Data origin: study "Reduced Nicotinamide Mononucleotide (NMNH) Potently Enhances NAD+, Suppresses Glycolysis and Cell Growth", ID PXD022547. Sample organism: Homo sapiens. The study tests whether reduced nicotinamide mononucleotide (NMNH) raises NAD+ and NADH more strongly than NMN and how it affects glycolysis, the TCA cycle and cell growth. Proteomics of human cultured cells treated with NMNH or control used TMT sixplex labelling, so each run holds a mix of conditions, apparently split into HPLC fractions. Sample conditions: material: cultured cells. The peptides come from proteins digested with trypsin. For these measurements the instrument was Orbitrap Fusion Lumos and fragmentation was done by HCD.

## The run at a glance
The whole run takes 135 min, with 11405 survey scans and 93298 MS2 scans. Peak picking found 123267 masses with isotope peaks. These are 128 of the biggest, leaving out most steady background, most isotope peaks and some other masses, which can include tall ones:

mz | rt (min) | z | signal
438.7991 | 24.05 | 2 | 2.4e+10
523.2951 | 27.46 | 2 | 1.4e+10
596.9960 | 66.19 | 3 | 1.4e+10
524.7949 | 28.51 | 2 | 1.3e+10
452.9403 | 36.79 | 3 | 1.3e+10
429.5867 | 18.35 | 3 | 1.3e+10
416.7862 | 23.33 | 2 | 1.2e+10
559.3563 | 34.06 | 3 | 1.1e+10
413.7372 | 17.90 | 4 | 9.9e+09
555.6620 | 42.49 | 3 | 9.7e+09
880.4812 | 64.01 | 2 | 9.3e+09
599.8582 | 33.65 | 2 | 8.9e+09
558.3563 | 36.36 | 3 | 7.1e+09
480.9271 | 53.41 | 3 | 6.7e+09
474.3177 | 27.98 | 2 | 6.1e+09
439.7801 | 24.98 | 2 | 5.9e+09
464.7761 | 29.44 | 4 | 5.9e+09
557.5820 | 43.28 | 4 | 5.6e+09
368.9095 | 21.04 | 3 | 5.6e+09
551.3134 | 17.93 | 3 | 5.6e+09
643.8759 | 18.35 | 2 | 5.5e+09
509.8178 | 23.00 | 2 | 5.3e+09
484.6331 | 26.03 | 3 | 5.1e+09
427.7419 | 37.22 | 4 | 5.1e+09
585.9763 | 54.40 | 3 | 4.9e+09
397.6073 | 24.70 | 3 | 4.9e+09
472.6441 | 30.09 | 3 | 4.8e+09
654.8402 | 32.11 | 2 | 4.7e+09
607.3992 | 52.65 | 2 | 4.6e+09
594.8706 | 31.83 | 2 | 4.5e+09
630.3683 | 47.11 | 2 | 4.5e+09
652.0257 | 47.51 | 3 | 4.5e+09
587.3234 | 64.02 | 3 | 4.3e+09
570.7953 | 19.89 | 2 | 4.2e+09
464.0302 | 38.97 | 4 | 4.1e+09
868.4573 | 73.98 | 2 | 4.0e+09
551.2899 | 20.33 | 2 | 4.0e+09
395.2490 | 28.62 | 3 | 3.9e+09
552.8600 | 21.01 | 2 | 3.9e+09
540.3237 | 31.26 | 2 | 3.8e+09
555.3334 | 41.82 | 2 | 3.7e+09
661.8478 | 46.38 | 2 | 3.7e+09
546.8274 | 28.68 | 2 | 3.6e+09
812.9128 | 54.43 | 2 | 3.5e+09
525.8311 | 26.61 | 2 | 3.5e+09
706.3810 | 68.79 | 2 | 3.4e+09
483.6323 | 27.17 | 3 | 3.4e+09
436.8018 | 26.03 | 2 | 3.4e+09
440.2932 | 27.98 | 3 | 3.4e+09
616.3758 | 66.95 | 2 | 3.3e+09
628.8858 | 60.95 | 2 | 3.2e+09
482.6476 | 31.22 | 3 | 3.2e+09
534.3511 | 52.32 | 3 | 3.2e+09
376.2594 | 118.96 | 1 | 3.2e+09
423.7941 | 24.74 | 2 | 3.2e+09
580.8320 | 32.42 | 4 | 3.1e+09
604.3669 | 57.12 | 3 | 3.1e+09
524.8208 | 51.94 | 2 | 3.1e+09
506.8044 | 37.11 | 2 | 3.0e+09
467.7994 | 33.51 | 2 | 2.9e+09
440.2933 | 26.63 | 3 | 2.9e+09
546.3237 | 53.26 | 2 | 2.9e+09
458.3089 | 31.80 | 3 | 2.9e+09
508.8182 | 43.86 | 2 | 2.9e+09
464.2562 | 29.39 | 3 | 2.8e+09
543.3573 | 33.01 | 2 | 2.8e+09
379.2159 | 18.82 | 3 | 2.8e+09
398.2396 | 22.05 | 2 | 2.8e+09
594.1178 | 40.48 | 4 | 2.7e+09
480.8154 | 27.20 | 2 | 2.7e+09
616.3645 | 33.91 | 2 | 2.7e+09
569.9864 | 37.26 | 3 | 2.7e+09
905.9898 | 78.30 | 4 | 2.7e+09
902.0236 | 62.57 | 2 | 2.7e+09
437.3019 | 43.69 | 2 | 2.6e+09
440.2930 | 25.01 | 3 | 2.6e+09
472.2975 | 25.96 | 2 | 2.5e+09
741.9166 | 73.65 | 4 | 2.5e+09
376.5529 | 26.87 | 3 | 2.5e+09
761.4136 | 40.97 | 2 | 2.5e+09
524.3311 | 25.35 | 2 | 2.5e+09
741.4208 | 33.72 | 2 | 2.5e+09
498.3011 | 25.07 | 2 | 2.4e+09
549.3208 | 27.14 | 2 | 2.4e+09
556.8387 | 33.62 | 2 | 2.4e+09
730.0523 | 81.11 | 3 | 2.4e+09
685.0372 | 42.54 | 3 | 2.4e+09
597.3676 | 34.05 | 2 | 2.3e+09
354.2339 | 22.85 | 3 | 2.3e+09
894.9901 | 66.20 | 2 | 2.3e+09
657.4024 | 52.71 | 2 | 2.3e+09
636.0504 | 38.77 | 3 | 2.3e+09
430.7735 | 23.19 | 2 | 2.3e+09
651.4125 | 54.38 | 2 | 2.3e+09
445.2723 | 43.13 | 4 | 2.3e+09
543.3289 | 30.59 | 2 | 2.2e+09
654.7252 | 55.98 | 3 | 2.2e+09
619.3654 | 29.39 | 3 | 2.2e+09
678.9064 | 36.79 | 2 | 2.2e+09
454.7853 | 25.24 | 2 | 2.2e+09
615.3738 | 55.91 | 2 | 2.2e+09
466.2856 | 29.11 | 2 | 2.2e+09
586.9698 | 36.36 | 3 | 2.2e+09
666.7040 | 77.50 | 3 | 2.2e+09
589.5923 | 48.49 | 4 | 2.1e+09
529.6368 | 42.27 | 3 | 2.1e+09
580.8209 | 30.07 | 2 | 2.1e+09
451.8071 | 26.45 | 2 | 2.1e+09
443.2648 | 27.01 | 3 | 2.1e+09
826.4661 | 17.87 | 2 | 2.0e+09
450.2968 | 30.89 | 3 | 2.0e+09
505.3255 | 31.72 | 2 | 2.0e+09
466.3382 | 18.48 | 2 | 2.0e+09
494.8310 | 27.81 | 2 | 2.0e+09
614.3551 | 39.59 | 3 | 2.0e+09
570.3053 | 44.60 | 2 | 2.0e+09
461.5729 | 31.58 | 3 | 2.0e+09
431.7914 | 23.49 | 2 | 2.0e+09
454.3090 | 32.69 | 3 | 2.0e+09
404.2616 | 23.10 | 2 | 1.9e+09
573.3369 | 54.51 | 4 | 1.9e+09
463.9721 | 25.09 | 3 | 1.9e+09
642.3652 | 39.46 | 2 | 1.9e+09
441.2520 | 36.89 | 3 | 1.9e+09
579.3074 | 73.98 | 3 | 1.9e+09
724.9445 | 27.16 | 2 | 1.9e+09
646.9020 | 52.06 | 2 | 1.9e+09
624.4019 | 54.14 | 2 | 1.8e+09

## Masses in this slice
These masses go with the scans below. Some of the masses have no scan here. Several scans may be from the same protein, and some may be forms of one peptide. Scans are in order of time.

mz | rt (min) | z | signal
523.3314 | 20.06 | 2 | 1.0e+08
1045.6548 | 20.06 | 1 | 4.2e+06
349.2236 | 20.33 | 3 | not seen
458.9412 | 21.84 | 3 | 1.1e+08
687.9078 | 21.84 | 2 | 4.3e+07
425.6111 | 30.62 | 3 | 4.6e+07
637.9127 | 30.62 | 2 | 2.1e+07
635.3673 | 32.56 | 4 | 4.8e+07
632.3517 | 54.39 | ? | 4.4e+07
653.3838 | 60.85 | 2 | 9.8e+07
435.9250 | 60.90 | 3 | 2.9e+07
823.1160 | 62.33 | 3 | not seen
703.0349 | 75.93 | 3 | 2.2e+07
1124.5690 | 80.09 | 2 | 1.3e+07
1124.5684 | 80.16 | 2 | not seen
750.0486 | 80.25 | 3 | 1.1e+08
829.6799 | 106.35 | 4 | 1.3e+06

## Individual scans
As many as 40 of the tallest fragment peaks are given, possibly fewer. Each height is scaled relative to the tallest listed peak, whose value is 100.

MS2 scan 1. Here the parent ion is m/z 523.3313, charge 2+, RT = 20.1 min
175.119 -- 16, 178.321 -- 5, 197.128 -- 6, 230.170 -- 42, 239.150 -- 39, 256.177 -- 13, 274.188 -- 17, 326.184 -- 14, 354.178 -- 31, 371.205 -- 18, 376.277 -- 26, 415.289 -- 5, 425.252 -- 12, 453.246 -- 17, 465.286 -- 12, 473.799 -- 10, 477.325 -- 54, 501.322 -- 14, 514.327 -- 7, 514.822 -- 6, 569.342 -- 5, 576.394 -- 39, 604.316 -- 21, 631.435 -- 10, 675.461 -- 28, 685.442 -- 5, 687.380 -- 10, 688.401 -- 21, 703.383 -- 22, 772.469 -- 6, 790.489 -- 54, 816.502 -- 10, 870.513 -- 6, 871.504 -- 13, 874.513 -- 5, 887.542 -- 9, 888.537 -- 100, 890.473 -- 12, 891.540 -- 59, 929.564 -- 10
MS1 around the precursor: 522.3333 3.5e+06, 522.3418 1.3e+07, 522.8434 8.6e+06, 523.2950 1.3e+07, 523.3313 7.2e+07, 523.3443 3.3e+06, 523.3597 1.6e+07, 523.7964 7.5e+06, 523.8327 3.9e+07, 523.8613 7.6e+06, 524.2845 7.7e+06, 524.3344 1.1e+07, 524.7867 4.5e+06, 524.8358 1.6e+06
Fragment ions:
ion	m/z
cleaved tag	230.17
b2-17	239.15
b2	256.18
b3-17	354.18
b3	371.21
y1	376.28
b4-17	453.25
y6-17^2	465.29
y6^2	473.80
y2	477.33
prec-18^2	514.33
prec-17^2	514.82
b5	569.34
y3	576.39
y4	675.46
y5	790.49
y6-17	929.56
Call: VRDVVTK(tmt), secure
Source protein: Heat shock protein 75 kDa, mitochondrial (TRAP1, Q12931)

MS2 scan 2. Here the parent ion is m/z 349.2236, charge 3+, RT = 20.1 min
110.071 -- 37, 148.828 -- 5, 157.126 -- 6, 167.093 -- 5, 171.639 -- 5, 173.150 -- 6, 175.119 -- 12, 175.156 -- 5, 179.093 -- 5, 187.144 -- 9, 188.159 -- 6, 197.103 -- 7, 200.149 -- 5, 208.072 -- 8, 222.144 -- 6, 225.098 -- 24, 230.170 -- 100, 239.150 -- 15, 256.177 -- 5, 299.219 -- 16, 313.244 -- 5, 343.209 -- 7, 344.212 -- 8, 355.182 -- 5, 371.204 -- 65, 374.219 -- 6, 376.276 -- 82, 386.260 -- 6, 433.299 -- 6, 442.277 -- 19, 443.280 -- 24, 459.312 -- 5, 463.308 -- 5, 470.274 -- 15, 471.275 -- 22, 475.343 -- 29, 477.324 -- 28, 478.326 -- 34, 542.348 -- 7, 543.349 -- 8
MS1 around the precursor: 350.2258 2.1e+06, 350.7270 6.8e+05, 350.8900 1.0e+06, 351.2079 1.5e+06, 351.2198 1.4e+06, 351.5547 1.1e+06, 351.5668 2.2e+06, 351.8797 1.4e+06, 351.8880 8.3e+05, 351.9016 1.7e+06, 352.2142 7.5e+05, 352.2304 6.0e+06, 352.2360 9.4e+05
Same neutral mass as scan 1, at another charge and at about the same time. Recurring here: scan 1's b2, b3, y1 and y2.
Fragment ions:
ion	m/z
cleaved tag	230.17
b2-17	239.15
b2	256.18
a3	343.21
b3	371.20
y1	376.28
a4	442.28
y2-18	459.31
b4	470.27
y2	477.32
Call: VRDVVTK(tmt), secure
Source protein: Heat shock protein 75 kDa, mitochondrial (TRAP1, Q12931)

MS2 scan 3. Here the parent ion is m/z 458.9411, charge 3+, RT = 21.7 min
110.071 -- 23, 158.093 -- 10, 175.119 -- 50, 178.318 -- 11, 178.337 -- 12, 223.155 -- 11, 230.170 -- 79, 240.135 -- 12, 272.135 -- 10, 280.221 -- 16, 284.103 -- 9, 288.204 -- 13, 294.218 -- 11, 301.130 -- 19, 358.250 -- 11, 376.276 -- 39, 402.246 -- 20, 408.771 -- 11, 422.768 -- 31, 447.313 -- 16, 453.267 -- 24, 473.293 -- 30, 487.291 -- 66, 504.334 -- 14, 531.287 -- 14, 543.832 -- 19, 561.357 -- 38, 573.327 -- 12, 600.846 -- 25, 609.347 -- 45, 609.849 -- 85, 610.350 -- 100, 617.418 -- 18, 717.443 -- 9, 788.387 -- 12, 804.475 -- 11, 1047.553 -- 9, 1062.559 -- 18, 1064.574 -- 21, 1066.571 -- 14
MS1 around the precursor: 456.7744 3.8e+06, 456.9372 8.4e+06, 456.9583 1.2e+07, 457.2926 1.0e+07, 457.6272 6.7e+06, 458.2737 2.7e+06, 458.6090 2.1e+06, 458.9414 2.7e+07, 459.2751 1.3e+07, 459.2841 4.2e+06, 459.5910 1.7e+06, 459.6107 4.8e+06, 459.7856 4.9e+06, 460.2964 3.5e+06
Fragment ions:
ion	m/z
y1-17	158.09
y1	175.12
cleaved tag	230.17
y2-17	272.14
b1^2	294.22
b2^2	358.25
y3	402.25
b3^2	422.77
prec-17^3	453.27
b4^2	487.29
y4	531.29
b5^2	543.83
b6^2	600.85
y6	788.39
Call: (tmt)-K(tmt)QEELNR, secure
Source protein: Secretory carrier-associated membrane protein 3 (SCAMP3, O14828)

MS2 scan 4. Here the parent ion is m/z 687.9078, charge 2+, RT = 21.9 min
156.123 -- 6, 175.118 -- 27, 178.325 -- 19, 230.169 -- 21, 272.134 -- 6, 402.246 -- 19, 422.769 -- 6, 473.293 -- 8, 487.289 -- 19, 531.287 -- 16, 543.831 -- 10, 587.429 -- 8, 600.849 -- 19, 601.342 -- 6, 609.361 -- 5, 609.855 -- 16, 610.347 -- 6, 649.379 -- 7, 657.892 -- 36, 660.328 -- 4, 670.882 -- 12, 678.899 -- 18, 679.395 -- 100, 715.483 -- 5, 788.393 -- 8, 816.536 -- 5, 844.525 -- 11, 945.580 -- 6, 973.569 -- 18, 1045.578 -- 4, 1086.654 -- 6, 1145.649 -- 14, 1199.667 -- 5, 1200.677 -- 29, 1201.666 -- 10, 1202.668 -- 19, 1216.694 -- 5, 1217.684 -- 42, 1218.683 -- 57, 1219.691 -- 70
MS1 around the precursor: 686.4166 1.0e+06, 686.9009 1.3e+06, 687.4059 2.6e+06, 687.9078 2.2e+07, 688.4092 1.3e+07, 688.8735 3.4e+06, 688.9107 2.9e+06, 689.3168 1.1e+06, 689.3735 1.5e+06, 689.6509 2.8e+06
The same neutral mass as scan 3, at another charge and at about the same time. Recurring here: scan 3's b4^2, b5^2, b6^2, y1, y3, y4 and y6.
Fragment ions:
ion	m/z
y1	175.12
cleaved tag	230.17
y2-17	272.13
y3	402.25
b4^2	487.29
y4	531.29
b5^2	543.83
b1	587.43
b6^2	600.85
y5	660.33
prec-18^2	678.90
prec-17^2	679.40
b2	715.48
y6	788.39
a3	816.54
b3	844.53
a4	945.58
b4	973.57
b5	1086.65
Call: (tmt)-K(tmt)QEELNR, secure
Source protein: Secretory carrier-associated membrane protein 3 (SCAMP3, O14828)

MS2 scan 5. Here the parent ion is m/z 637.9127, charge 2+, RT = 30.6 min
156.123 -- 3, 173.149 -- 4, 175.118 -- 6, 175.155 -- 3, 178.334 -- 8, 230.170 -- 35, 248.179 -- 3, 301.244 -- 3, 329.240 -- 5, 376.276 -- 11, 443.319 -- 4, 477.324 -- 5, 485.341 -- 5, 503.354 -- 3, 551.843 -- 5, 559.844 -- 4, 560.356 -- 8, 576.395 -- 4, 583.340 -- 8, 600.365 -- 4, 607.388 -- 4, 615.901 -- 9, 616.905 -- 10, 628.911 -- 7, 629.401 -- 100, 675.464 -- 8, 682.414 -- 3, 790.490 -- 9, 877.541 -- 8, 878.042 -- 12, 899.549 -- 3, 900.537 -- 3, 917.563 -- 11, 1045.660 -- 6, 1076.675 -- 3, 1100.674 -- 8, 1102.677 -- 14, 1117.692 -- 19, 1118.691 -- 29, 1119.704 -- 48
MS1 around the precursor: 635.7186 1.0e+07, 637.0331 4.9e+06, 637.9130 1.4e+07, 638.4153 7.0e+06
Compared with scan 2, the neutral mass is about 229.16 Da heavier. The peaks in common include that scan's y1 and y2. Moved by the same mass: that scan's b2 to 485.34, b3 to 600.37.
Fragment ions:
ion	m/z
cleaved tag	230.17
a1	301.24
b1	329.24
y1	376.28
y2	477.32
b2	485.34
y3	576.40
b3-17	583.34
b3	600.37
prec-18^2	628.91
prec-17^2	629.40
y4	675.46
b4-17	682.41
y5	790.49
b6	899.55
Call: (tmt)-VRDVVTK(tmt), secure
Source protein: Heat shock protein 75 kDa, mitochondrial (TRAP1, Q12931)

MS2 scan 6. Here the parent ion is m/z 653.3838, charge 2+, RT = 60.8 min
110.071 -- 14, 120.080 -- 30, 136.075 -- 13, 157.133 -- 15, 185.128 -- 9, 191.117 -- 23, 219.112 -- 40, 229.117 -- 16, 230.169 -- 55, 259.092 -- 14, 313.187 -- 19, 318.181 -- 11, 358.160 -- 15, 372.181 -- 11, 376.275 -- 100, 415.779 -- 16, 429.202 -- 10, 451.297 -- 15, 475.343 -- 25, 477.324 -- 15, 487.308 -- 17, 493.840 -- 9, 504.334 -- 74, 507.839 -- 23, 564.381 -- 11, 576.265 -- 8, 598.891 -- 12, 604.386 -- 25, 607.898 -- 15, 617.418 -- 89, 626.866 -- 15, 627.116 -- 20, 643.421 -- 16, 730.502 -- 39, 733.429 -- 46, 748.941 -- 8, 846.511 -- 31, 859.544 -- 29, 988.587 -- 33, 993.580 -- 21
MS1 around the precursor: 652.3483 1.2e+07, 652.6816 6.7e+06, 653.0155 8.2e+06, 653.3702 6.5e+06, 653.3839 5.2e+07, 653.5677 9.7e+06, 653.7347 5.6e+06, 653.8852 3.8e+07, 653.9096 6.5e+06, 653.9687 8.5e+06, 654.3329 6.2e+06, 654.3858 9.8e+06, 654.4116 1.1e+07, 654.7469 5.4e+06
Fragment ions:
ion	m/z
F immonium	120.08
a2	191.12
b2	219.11
internal-VE	229.12
cleaved tag	230.17
internal-EE	259.09
b3	318.18
internal-VEE	358.16
y1	376.28
y2-17	487.31
y2	504.33
b5	576.27
y3	617.42
y4	730.50
y5	859.54
y6	988.59
Call: FAVEEIIQK(tmt), secure
Source protein: Latexin (LXN, Q9BS40)

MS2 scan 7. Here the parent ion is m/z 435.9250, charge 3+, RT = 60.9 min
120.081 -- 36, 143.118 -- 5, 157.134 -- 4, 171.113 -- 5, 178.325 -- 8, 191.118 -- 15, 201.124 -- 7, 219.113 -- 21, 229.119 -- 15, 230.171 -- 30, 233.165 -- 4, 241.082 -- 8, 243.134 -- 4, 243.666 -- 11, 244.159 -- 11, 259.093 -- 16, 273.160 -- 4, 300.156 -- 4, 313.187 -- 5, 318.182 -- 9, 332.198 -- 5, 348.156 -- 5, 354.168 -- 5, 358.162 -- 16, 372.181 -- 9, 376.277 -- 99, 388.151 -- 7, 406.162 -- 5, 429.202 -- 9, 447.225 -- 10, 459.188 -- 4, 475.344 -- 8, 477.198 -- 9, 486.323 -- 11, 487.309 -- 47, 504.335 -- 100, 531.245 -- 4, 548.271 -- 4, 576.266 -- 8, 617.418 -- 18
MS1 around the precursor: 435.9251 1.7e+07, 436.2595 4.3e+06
The same neutral mass as scan 6, in a different charge state and at about the same time. The peaks in common include that scan's b2, b3, b5, y1, y2 and y3.
Fragment ions:
ion	m/z
F immonium	120.08
internal-AV-28	143.12
internal-AV	171.11
a2	191.12
internal-VE-28	201.12
b2	219.11
internal-VE	229.12
cleaved tag	230.17
internal-EE-18	241.08
internal-EI	243.13
y2-17^2	244.16
internal-EE	259.09
internal-AVE	300.16
b3	318.18
internal-VEE	358.16
y1	376.28
internal-AVEE	429.20
b4	447.23
y2-18	486.32
y2-17	487.31
y2	504.34
a5	548.27
b5	576.27
y3	617.42
Call: FAVEEIIQK(tmt), secure
Source protein: Latexin (LXN, Q9BS40)

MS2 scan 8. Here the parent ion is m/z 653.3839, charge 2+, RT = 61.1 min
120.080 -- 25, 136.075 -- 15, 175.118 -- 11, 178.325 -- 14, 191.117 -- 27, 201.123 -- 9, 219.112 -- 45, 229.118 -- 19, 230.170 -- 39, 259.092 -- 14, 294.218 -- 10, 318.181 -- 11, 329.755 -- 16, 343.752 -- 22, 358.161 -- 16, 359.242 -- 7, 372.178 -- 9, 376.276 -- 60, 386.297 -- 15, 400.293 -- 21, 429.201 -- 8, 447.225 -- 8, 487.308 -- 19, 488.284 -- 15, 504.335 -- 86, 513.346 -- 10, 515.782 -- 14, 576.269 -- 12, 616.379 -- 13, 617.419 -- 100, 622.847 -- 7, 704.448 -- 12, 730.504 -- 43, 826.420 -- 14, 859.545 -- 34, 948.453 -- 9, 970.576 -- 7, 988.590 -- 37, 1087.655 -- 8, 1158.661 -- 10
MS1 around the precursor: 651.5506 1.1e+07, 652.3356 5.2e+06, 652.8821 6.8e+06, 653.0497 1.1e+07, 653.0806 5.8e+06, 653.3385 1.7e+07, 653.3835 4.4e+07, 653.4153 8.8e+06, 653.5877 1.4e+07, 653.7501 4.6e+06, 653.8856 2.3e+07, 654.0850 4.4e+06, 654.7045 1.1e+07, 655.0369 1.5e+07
Same neutral mass as scan 7, in a different charge state and at about the same time. The peaks in common include that scan's b2, b3, b4, b5, y1, y2 and y3.
Fragment ions:
ion	m/z
F immonium	120.08
a2	191.12
internal-VE-28	201.12
b2	219.11
internal-VE	229.12
cleaved tag	230.17
internal-EE	259.09
b3	318.18
internal-VEE	358.16
internal-EEI	372.18
y1	376.28
internal-AVEE	429.20
b4	447.23
y2-17	487.31
y2	504.34
b5	576.27
y3	617.42
y4	730.50
y5	859.55
y6-18	970.58
y6	988.59
y7	1087.66
Call: FAVEEIIQK(tmt), secure
Source protein: Latexin (LXN, Q9BS40)

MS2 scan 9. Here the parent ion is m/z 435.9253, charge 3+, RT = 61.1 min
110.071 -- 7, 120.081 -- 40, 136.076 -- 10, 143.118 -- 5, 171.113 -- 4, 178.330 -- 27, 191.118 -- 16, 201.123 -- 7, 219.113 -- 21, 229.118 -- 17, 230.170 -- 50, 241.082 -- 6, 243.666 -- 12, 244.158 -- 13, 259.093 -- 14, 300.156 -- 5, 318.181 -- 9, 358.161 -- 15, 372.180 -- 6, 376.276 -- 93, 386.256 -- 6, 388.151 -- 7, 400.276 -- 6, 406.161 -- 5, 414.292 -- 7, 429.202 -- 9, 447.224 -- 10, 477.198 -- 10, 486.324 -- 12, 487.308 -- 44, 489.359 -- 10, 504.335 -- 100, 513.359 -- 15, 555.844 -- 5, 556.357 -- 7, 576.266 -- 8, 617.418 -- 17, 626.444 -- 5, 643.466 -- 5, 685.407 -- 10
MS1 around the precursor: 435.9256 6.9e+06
Same neutral mass as scan 8, in a different charge state and at about the same time. The peaks in common include that scan's b2, b3, b4, b5, y1, y2 and y3.
Fragment ions:
ion	m/z
F immonium	120.08
internal-AV-28	143.12
internal-AV	171.11
a2	191.12
internal-VE-28	201.12
b2	219.11
internal-VE	229.12
cleaved tag	230.17
internal-EE-18	241.08
y2-17^2	244.16
internal-EE	259.09
internal-AVE	300.16
b3	318.18
internal-VEE	358.16
internal-EEI	372.18
y1	376.28
internal-AVEE	429.20
b4	447.22
y2-18	486.32
y2-17	487.31
y2	504.34
b5	576.27
y3	617.42
Call: FAVEEIIQK(tmt), secure
Source protein: Latexin (LXN, Q9BS40)

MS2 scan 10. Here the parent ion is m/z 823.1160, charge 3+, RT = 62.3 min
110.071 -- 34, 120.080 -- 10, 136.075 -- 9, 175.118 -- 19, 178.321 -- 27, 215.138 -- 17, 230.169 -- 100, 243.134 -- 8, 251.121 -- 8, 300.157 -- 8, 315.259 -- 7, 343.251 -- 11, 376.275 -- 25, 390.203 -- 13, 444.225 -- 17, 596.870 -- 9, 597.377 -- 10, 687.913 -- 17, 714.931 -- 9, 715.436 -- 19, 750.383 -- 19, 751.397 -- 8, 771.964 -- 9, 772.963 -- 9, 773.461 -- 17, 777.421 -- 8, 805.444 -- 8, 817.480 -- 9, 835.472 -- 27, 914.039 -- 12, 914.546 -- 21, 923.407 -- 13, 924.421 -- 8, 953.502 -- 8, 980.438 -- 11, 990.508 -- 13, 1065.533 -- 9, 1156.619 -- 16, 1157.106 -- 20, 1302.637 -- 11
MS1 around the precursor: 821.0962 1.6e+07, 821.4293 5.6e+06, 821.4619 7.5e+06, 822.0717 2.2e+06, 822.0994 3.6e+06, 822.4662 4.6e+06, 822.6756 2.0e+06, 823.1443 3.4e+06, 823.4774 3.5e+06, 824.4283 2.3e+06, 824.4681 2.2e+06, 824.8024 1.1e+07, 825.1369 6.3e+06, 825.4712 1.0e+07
Fragment ions:
ion	m/z
cleaved tag	230.17
y1	376.28
b1	390.20
y8^2	687.91
y10^2	772.96
y10^2 iso1	773.46
b6	923.41
b7	980.44
Call: (tmt)-C(cam)LMSSDGLPNK(tmt)GMELK(tmt), favoured
Source protein: Transcription factor 20 (TCF20, Q9UGU0), if the peptide is right

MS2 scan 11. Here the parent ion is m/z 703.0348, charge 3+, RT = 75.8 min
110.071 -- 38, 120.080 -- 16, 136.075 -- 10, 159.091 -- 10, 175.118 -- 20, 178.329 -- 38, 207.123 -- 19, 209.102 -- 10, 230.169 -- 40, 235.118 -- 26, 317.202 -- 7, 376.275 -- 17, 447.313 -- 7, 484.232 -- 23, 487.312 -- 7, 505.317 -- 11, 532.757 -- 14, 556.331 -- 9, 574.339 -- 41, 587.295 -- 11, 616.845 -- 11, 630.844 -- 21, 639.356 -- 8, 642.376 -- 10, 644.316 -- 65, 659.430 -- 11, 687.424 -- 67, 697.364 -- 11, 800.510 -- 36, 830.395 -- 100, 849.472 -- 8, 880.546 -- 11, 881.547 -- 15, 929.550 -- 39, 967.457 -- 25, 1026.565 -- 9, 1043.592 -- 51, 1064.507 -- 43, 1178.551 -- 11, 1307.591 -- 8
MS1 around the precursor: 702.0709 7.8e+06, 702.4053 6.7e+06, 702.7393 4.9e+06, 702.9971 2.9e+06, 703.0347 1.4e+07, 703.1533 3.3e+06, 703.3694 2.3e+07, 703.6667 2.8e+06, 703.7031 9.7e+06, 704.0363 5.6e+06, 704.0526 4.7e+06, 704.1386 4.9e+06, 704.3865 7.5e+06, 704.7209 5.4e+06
Fragment ions:
ion	m/z
H immonium	110.07
W immonium	159.09
y1	175.12
internal-PH-28	207.12
cleaved tag	230.17
internal-PH	235.12
b1	317.20
y7^2	484.23
b3	487.31
y8^2	532.76
b4-18	556.33
b4	574.34
y4	587.30
b10-17^2	630.84
b10^2	639.36
y5	644.32
a5	659.43
b5	687.42
prec-17^3	697.36
b6	800.51
y6	830.40
b7	929.55
y7	967.46
b8-17	1026.57
b8	1043.59
y8	1064.51
y9	1178.55
y10	1307.59
Call: (tmt)-SIGSLLENPHWGPWER, secure
Source protein: Transcription factor 20 (TCF20, Q9UGU0)

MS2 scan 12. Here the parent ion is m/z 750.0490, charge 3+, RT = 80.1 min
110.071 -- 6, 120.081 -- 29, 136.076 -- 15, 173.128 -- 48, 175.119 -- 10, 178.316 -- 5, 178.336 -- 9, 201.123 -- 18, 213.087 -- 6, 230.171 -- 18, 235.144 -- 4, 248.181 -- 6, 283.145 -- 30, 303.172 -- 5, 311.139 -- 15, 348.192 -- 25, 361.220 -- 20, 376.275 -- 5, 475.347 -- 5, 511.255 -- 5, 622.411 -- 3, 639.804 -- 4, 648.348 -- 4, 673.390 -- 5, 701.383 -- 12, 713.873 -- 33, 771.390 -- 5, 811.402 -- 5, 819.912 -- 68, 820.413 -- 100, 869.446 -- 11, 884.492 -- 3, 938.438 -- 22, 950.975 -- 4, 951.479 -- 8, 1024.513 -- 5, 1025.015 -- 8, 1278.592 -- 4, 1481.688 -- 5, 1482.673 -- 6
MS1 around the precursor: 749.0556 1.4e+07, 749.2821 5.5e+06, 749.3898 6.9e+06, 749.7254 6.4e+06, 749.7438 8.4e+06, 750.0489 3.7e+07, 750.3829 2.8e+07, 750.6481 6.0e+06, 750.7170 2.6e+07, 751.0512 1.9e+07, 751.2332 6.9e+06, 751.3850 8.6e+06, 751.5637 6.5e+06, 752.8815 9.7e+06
Fragment ions:
ion	m/z
F immonium	120.08
Y immonium	136.08
a2	173.13
y1	175.12
b2	201.12
internal-PD	213.09
cleaved tag	230.17
internal-FY-28	283.15
internal-FY	311.14
b3	348.19
y3	361.22
b4	511.26
y9^2	648.35
internal-MK(tmt)PS	673.39
internal-PDMK(tmt)	701.38
y10^2	713.87
y11^2	771.39
y12-17^2	811.40
y12^2	819.91
y12^2 iso1	820.41
y13^2	869.45
y8	938.44
y14^2	950.98
y14^2 iso1	951.48
y15^2	1024.51
y15^2 iso1	1025.02
Call: SIFYVPDMK(tmt)PSMFDVSR, secure
Source protein: Heat shock protein 75 kDa, mitochondrial (TRAP1, Q12931)

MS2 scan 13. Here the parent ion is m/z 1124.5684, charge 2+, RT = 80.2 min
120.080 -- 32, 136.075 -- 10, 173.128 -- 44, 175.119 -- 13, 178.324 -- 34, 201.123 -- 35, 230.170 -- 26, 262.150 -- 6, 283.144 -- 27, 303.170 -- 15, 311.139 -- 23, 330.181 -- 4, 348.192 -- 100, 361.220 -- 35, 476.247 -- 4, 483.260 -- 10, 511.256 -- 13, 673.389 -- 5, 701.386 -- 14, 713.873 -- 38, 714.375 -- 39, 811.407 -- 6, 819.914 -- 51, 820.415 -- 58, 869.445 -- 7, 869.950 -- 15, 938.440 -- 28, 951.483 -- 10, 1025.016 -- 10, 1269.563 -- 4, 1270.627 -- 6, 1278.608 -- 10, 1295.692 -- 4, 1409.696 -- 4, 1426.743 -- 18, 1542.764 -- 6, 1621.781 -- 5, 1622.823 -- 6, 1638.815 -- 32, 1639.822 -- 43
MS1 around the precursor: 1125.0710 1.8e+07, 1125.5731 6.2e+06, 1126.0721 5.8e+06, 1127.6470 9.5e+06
Same neutral mass as scan 12, at another charge and at about the same time. The peaks in common include scan 12's b3, b4, y1, y3, y8, y10^2, y12^2 and y13^2.
Fragment ions:
ion	m/z
F immonium	120.08
Y immonium	136.08
a2	173.13
y1	175.12
b2	201.12
cleaved tag	230.17
y2	262.15
internal-FY-28	283.14
internal-FY	311.14
b3-18	330.18
b3	348.19
y3	361.22
y4	476.25
a4	483.26
b4	511.26
internal-MK(tmt)PS	673.39
internal-PDMK(tmt)	701.39
y10^2	713.87
y10^2 iso1	714.38
y12-17^2	811.41
y12^2	819.91
y12^2 iso1	820.42
y13^2	869.45
y13^2 iso1	869.95
y8	938.44
y9	1295.69
y10-17	1409.70
y10	1426.74
y12-17	1621.78
y12	1638.82
y12 iso1	1639.82
Call: SIFYVPDMK(tmt)PSMFDVSR, secure
Source protein: Heat shock protein 75 kDa, mitochondrial (TRAP1, Q12931)

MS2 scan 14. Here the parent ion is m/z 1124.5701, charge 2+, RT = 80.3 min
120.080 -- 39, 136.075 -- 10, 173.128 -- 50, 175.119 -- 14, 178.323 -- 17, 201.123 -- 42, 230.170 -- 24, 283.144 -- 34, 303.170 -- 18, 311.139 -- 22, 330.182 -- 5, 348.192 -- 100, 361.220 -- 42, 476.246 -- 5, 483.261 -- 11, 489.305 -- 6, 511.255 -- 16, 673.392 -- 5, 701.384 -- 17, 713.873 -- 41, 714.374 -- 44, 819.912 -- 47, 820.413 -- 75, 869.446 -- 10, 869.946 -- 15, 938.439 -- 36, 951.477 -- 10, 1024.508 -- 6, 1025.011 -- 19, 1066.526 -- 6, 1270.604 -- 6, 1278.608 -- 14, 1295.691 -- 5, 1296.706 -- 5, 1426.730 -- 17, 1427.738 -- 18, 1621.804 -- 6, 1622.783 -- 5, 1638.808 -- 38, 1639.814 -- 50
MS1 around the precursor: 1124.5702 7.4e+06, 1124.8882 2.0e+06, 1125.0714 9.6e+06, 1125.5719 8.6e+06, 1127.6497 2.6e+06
Same neutral mass as scan 12, at another charge and at about the same time. The peaks in common include scan 12's b4, y1, y3, y8, y10^2, y12^2, y13^2 and y15^2.
Fragment ions:
ion	m/z
F immonium	120.08
Y immonium	136.08
a2	173.13
y1	175.12
b2	201.12
cleaved tag	230.17
internal-FY-28	283.14
internal-FY	311.14
b3-18	330.18
b3	348.19
y3	361.22
y4	476.25
a4	483.26
internal-MK(tmt)	489.31
b4	511.26
internal-MK(tmt)PS	673.39
internal-PDMK(tmt)	701.38
y10^2	713.87
y10^2 iso1	714.37
y12^2	819.91
y12^2 iso1	820.41
y13^2	869.45
y13^2 iso1	869.95
y8	938.44
y15^2	1024.51
y9	1295.69
y10	1426.73
y10 iso1	1427.74
y12	1638.81
y12 iso1	1639.81
Call: SIFYVPDMK(tmt)PSMFDVSR, secure
Source protein: Heat shock protein 75 kDa, mitochondrial (TRAP1, Q12931)

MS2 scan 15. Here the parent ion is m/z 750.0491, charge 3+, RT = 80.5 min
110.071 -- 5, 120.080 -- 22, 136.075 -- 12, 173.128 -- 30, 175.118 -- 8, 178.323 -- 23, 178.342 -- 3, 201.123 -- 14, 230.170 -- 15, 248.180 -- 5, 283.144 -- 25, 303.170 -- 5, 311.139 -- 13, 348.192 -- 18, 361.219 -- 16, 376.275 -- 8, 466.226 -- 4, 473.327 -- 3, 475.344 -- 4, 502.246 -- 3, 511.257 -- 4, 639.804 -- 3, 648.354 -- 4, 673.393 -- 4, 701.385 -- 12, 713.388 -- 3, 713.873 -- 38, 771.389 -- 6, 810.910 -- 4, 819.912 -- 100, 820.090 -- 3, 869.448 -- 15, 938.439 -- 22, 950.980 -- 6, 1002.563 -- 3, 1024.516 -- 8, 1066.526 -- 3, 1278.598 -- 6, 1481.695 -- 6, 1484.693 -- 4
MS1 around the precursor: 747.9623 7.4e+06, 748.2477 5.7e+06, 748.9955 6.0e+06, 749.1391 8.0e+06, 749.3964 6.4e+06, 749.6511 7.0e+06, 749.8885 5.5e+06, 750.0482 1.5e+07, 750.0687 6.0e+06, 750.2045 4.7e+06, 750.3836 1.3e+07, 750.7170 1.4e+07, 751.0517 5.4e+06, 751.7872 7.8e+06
Same neutral mass as scan 14, at another charge and at about the same time. The peaks in common include scan 14's b4, y1, y3, y8, y10^2, y12^2, y13^2 and y15^2.
Fragment ions:
ion	m/z
F immonium	120.08
Y immonium	136.08
a2	173.13
y1	175.12
b2	201.12
cleaved tag	230.17
internal-FY-28	283.14
internal-FY	311.14
b3	348.19
y3	361.22
b4	511.26
y9^2	648.35
internal-MK(tmt)PS	673.39
internal-PDMK(tmt)	701.39
y10^2	713.87
y11^2	771.39
y12-18^2	810.91
y12^2	819.91
y13^2	869.45
y8	938.44
y14^2	950.98
y15^2	1024.52
Call: SIFYVPDMK(tmt)PSMFDVSR, secure
Source protein: Heat shock protein 75 kDa, mitochondrial (TRAP1, Q12931)

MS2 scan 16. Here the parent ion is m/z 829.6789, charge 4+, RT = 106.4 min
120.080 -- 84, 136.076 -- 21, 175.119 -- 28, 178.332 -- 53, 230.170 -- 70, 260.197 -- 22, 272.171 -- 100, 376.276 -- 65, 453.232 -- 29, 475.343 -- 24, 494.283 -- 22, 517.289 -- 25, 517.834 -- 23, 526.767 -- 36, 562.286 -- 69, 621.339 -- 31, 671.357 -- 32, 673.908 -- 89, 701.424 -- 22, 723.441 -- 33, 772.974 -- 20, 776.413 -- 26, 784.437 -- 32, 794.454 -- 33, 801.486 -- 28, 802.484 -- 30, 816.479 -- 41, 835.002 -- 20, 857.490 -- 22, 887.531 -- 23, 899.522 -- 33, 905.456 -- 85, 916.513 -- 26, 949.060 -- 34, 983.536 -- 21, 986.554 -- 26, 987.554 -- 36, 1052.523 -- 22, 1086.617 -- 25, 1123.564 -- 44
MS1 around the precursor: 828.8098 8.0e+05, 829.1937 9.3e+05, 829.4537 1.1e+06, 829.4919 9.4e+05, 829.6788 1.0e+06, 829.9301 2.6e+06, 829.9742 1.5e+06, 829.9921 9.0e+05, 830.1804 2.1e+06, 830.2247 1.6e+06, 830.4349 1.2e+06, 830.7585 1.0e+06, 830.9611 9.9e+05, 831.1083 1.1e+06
Fragment ions:
ion	m/z
Y immonium	136.08
y1	175.12
cleaved tag	230.17
y2	272.17
b5	671.36
b6	784.44
b8	983.54
Call: (tmt)-ASEPGLAQLLVDQIYEN(deam)AM(ox)IAAGLVDDPR, uncertain; or (tmt)-ASEPGLAQLLVDQ(deam)IYENAM(ox)IAAGLVDDPR, outside chance
Source protein: Heat shock protein 75 kDa, mitochondrial (TRAP1, Q12931), if the peptide is right

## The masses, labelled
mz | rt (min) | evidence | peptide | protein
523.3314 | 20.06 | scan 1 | VRDVVTK(tmt) | TRAP1
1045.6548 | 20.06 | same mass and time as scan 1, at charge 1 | VRDVVTK(tmt) | TRAP1
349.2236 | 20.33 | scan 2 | VRDVVTK(tmt) | TRAP1
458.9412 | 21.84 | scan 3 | (tmt)-K(tmt)QEELNR | SCAMP3
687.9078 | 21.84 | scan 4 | (tmt)-K(tmt)QEELNR | SCAMP3
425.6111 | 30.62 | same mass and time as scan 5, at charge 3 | (tmt)-VRDVVTK(tmt) | TRAP1
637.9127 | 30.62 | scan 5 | (tmt)-VRDVVTK(tmt) | TRAP1
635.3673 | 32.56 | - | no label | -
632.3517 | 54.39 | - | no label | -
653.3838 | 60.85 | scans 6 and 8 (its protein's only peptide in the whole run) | FAVEEIIQK(tmt) | LXN (rests on one peptide)
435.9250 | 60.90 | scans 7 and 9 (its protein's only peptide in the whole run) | FAVEEIIQK(tmt) | LXN (rests on one peptide)
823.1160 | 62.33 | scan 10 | (tmt)-C(cam)LMSSDGLPNK(tmt)GMELK(tmt) (uncertain) | TCF20, if the peptide is right
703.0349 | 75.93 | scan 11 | (tmt)-SIGSLLENPHWGPWER | TCF20
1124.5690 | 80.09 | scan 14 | SIFYVPDMK(tmt)PSMFDVSR | TRAP1
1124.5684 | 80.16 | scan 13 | SIFYVPDMK(tmt)PSMFDVSR | TRAP1
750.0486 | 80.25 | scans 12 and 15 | SIFYVPDMK(tmt)PSMFDVSR | TRAP1
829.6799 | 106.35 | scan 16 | (tmt)-ASEPGLAQLLVDQIYEN(deam)AM(ox)IAAGLVDDPR (only a guess) | TRAP1, if the peptide is right

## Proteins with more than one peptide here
- Scans 1, 2, 5, 12, 13, 14 and 15: 2 peptides of Heat shock protein 75 kDa, mitochondrial (TRAP1, Q12931). These scans cover residues 270-276 and 341-357 of its 704 residues. Scan 16 may belong here too.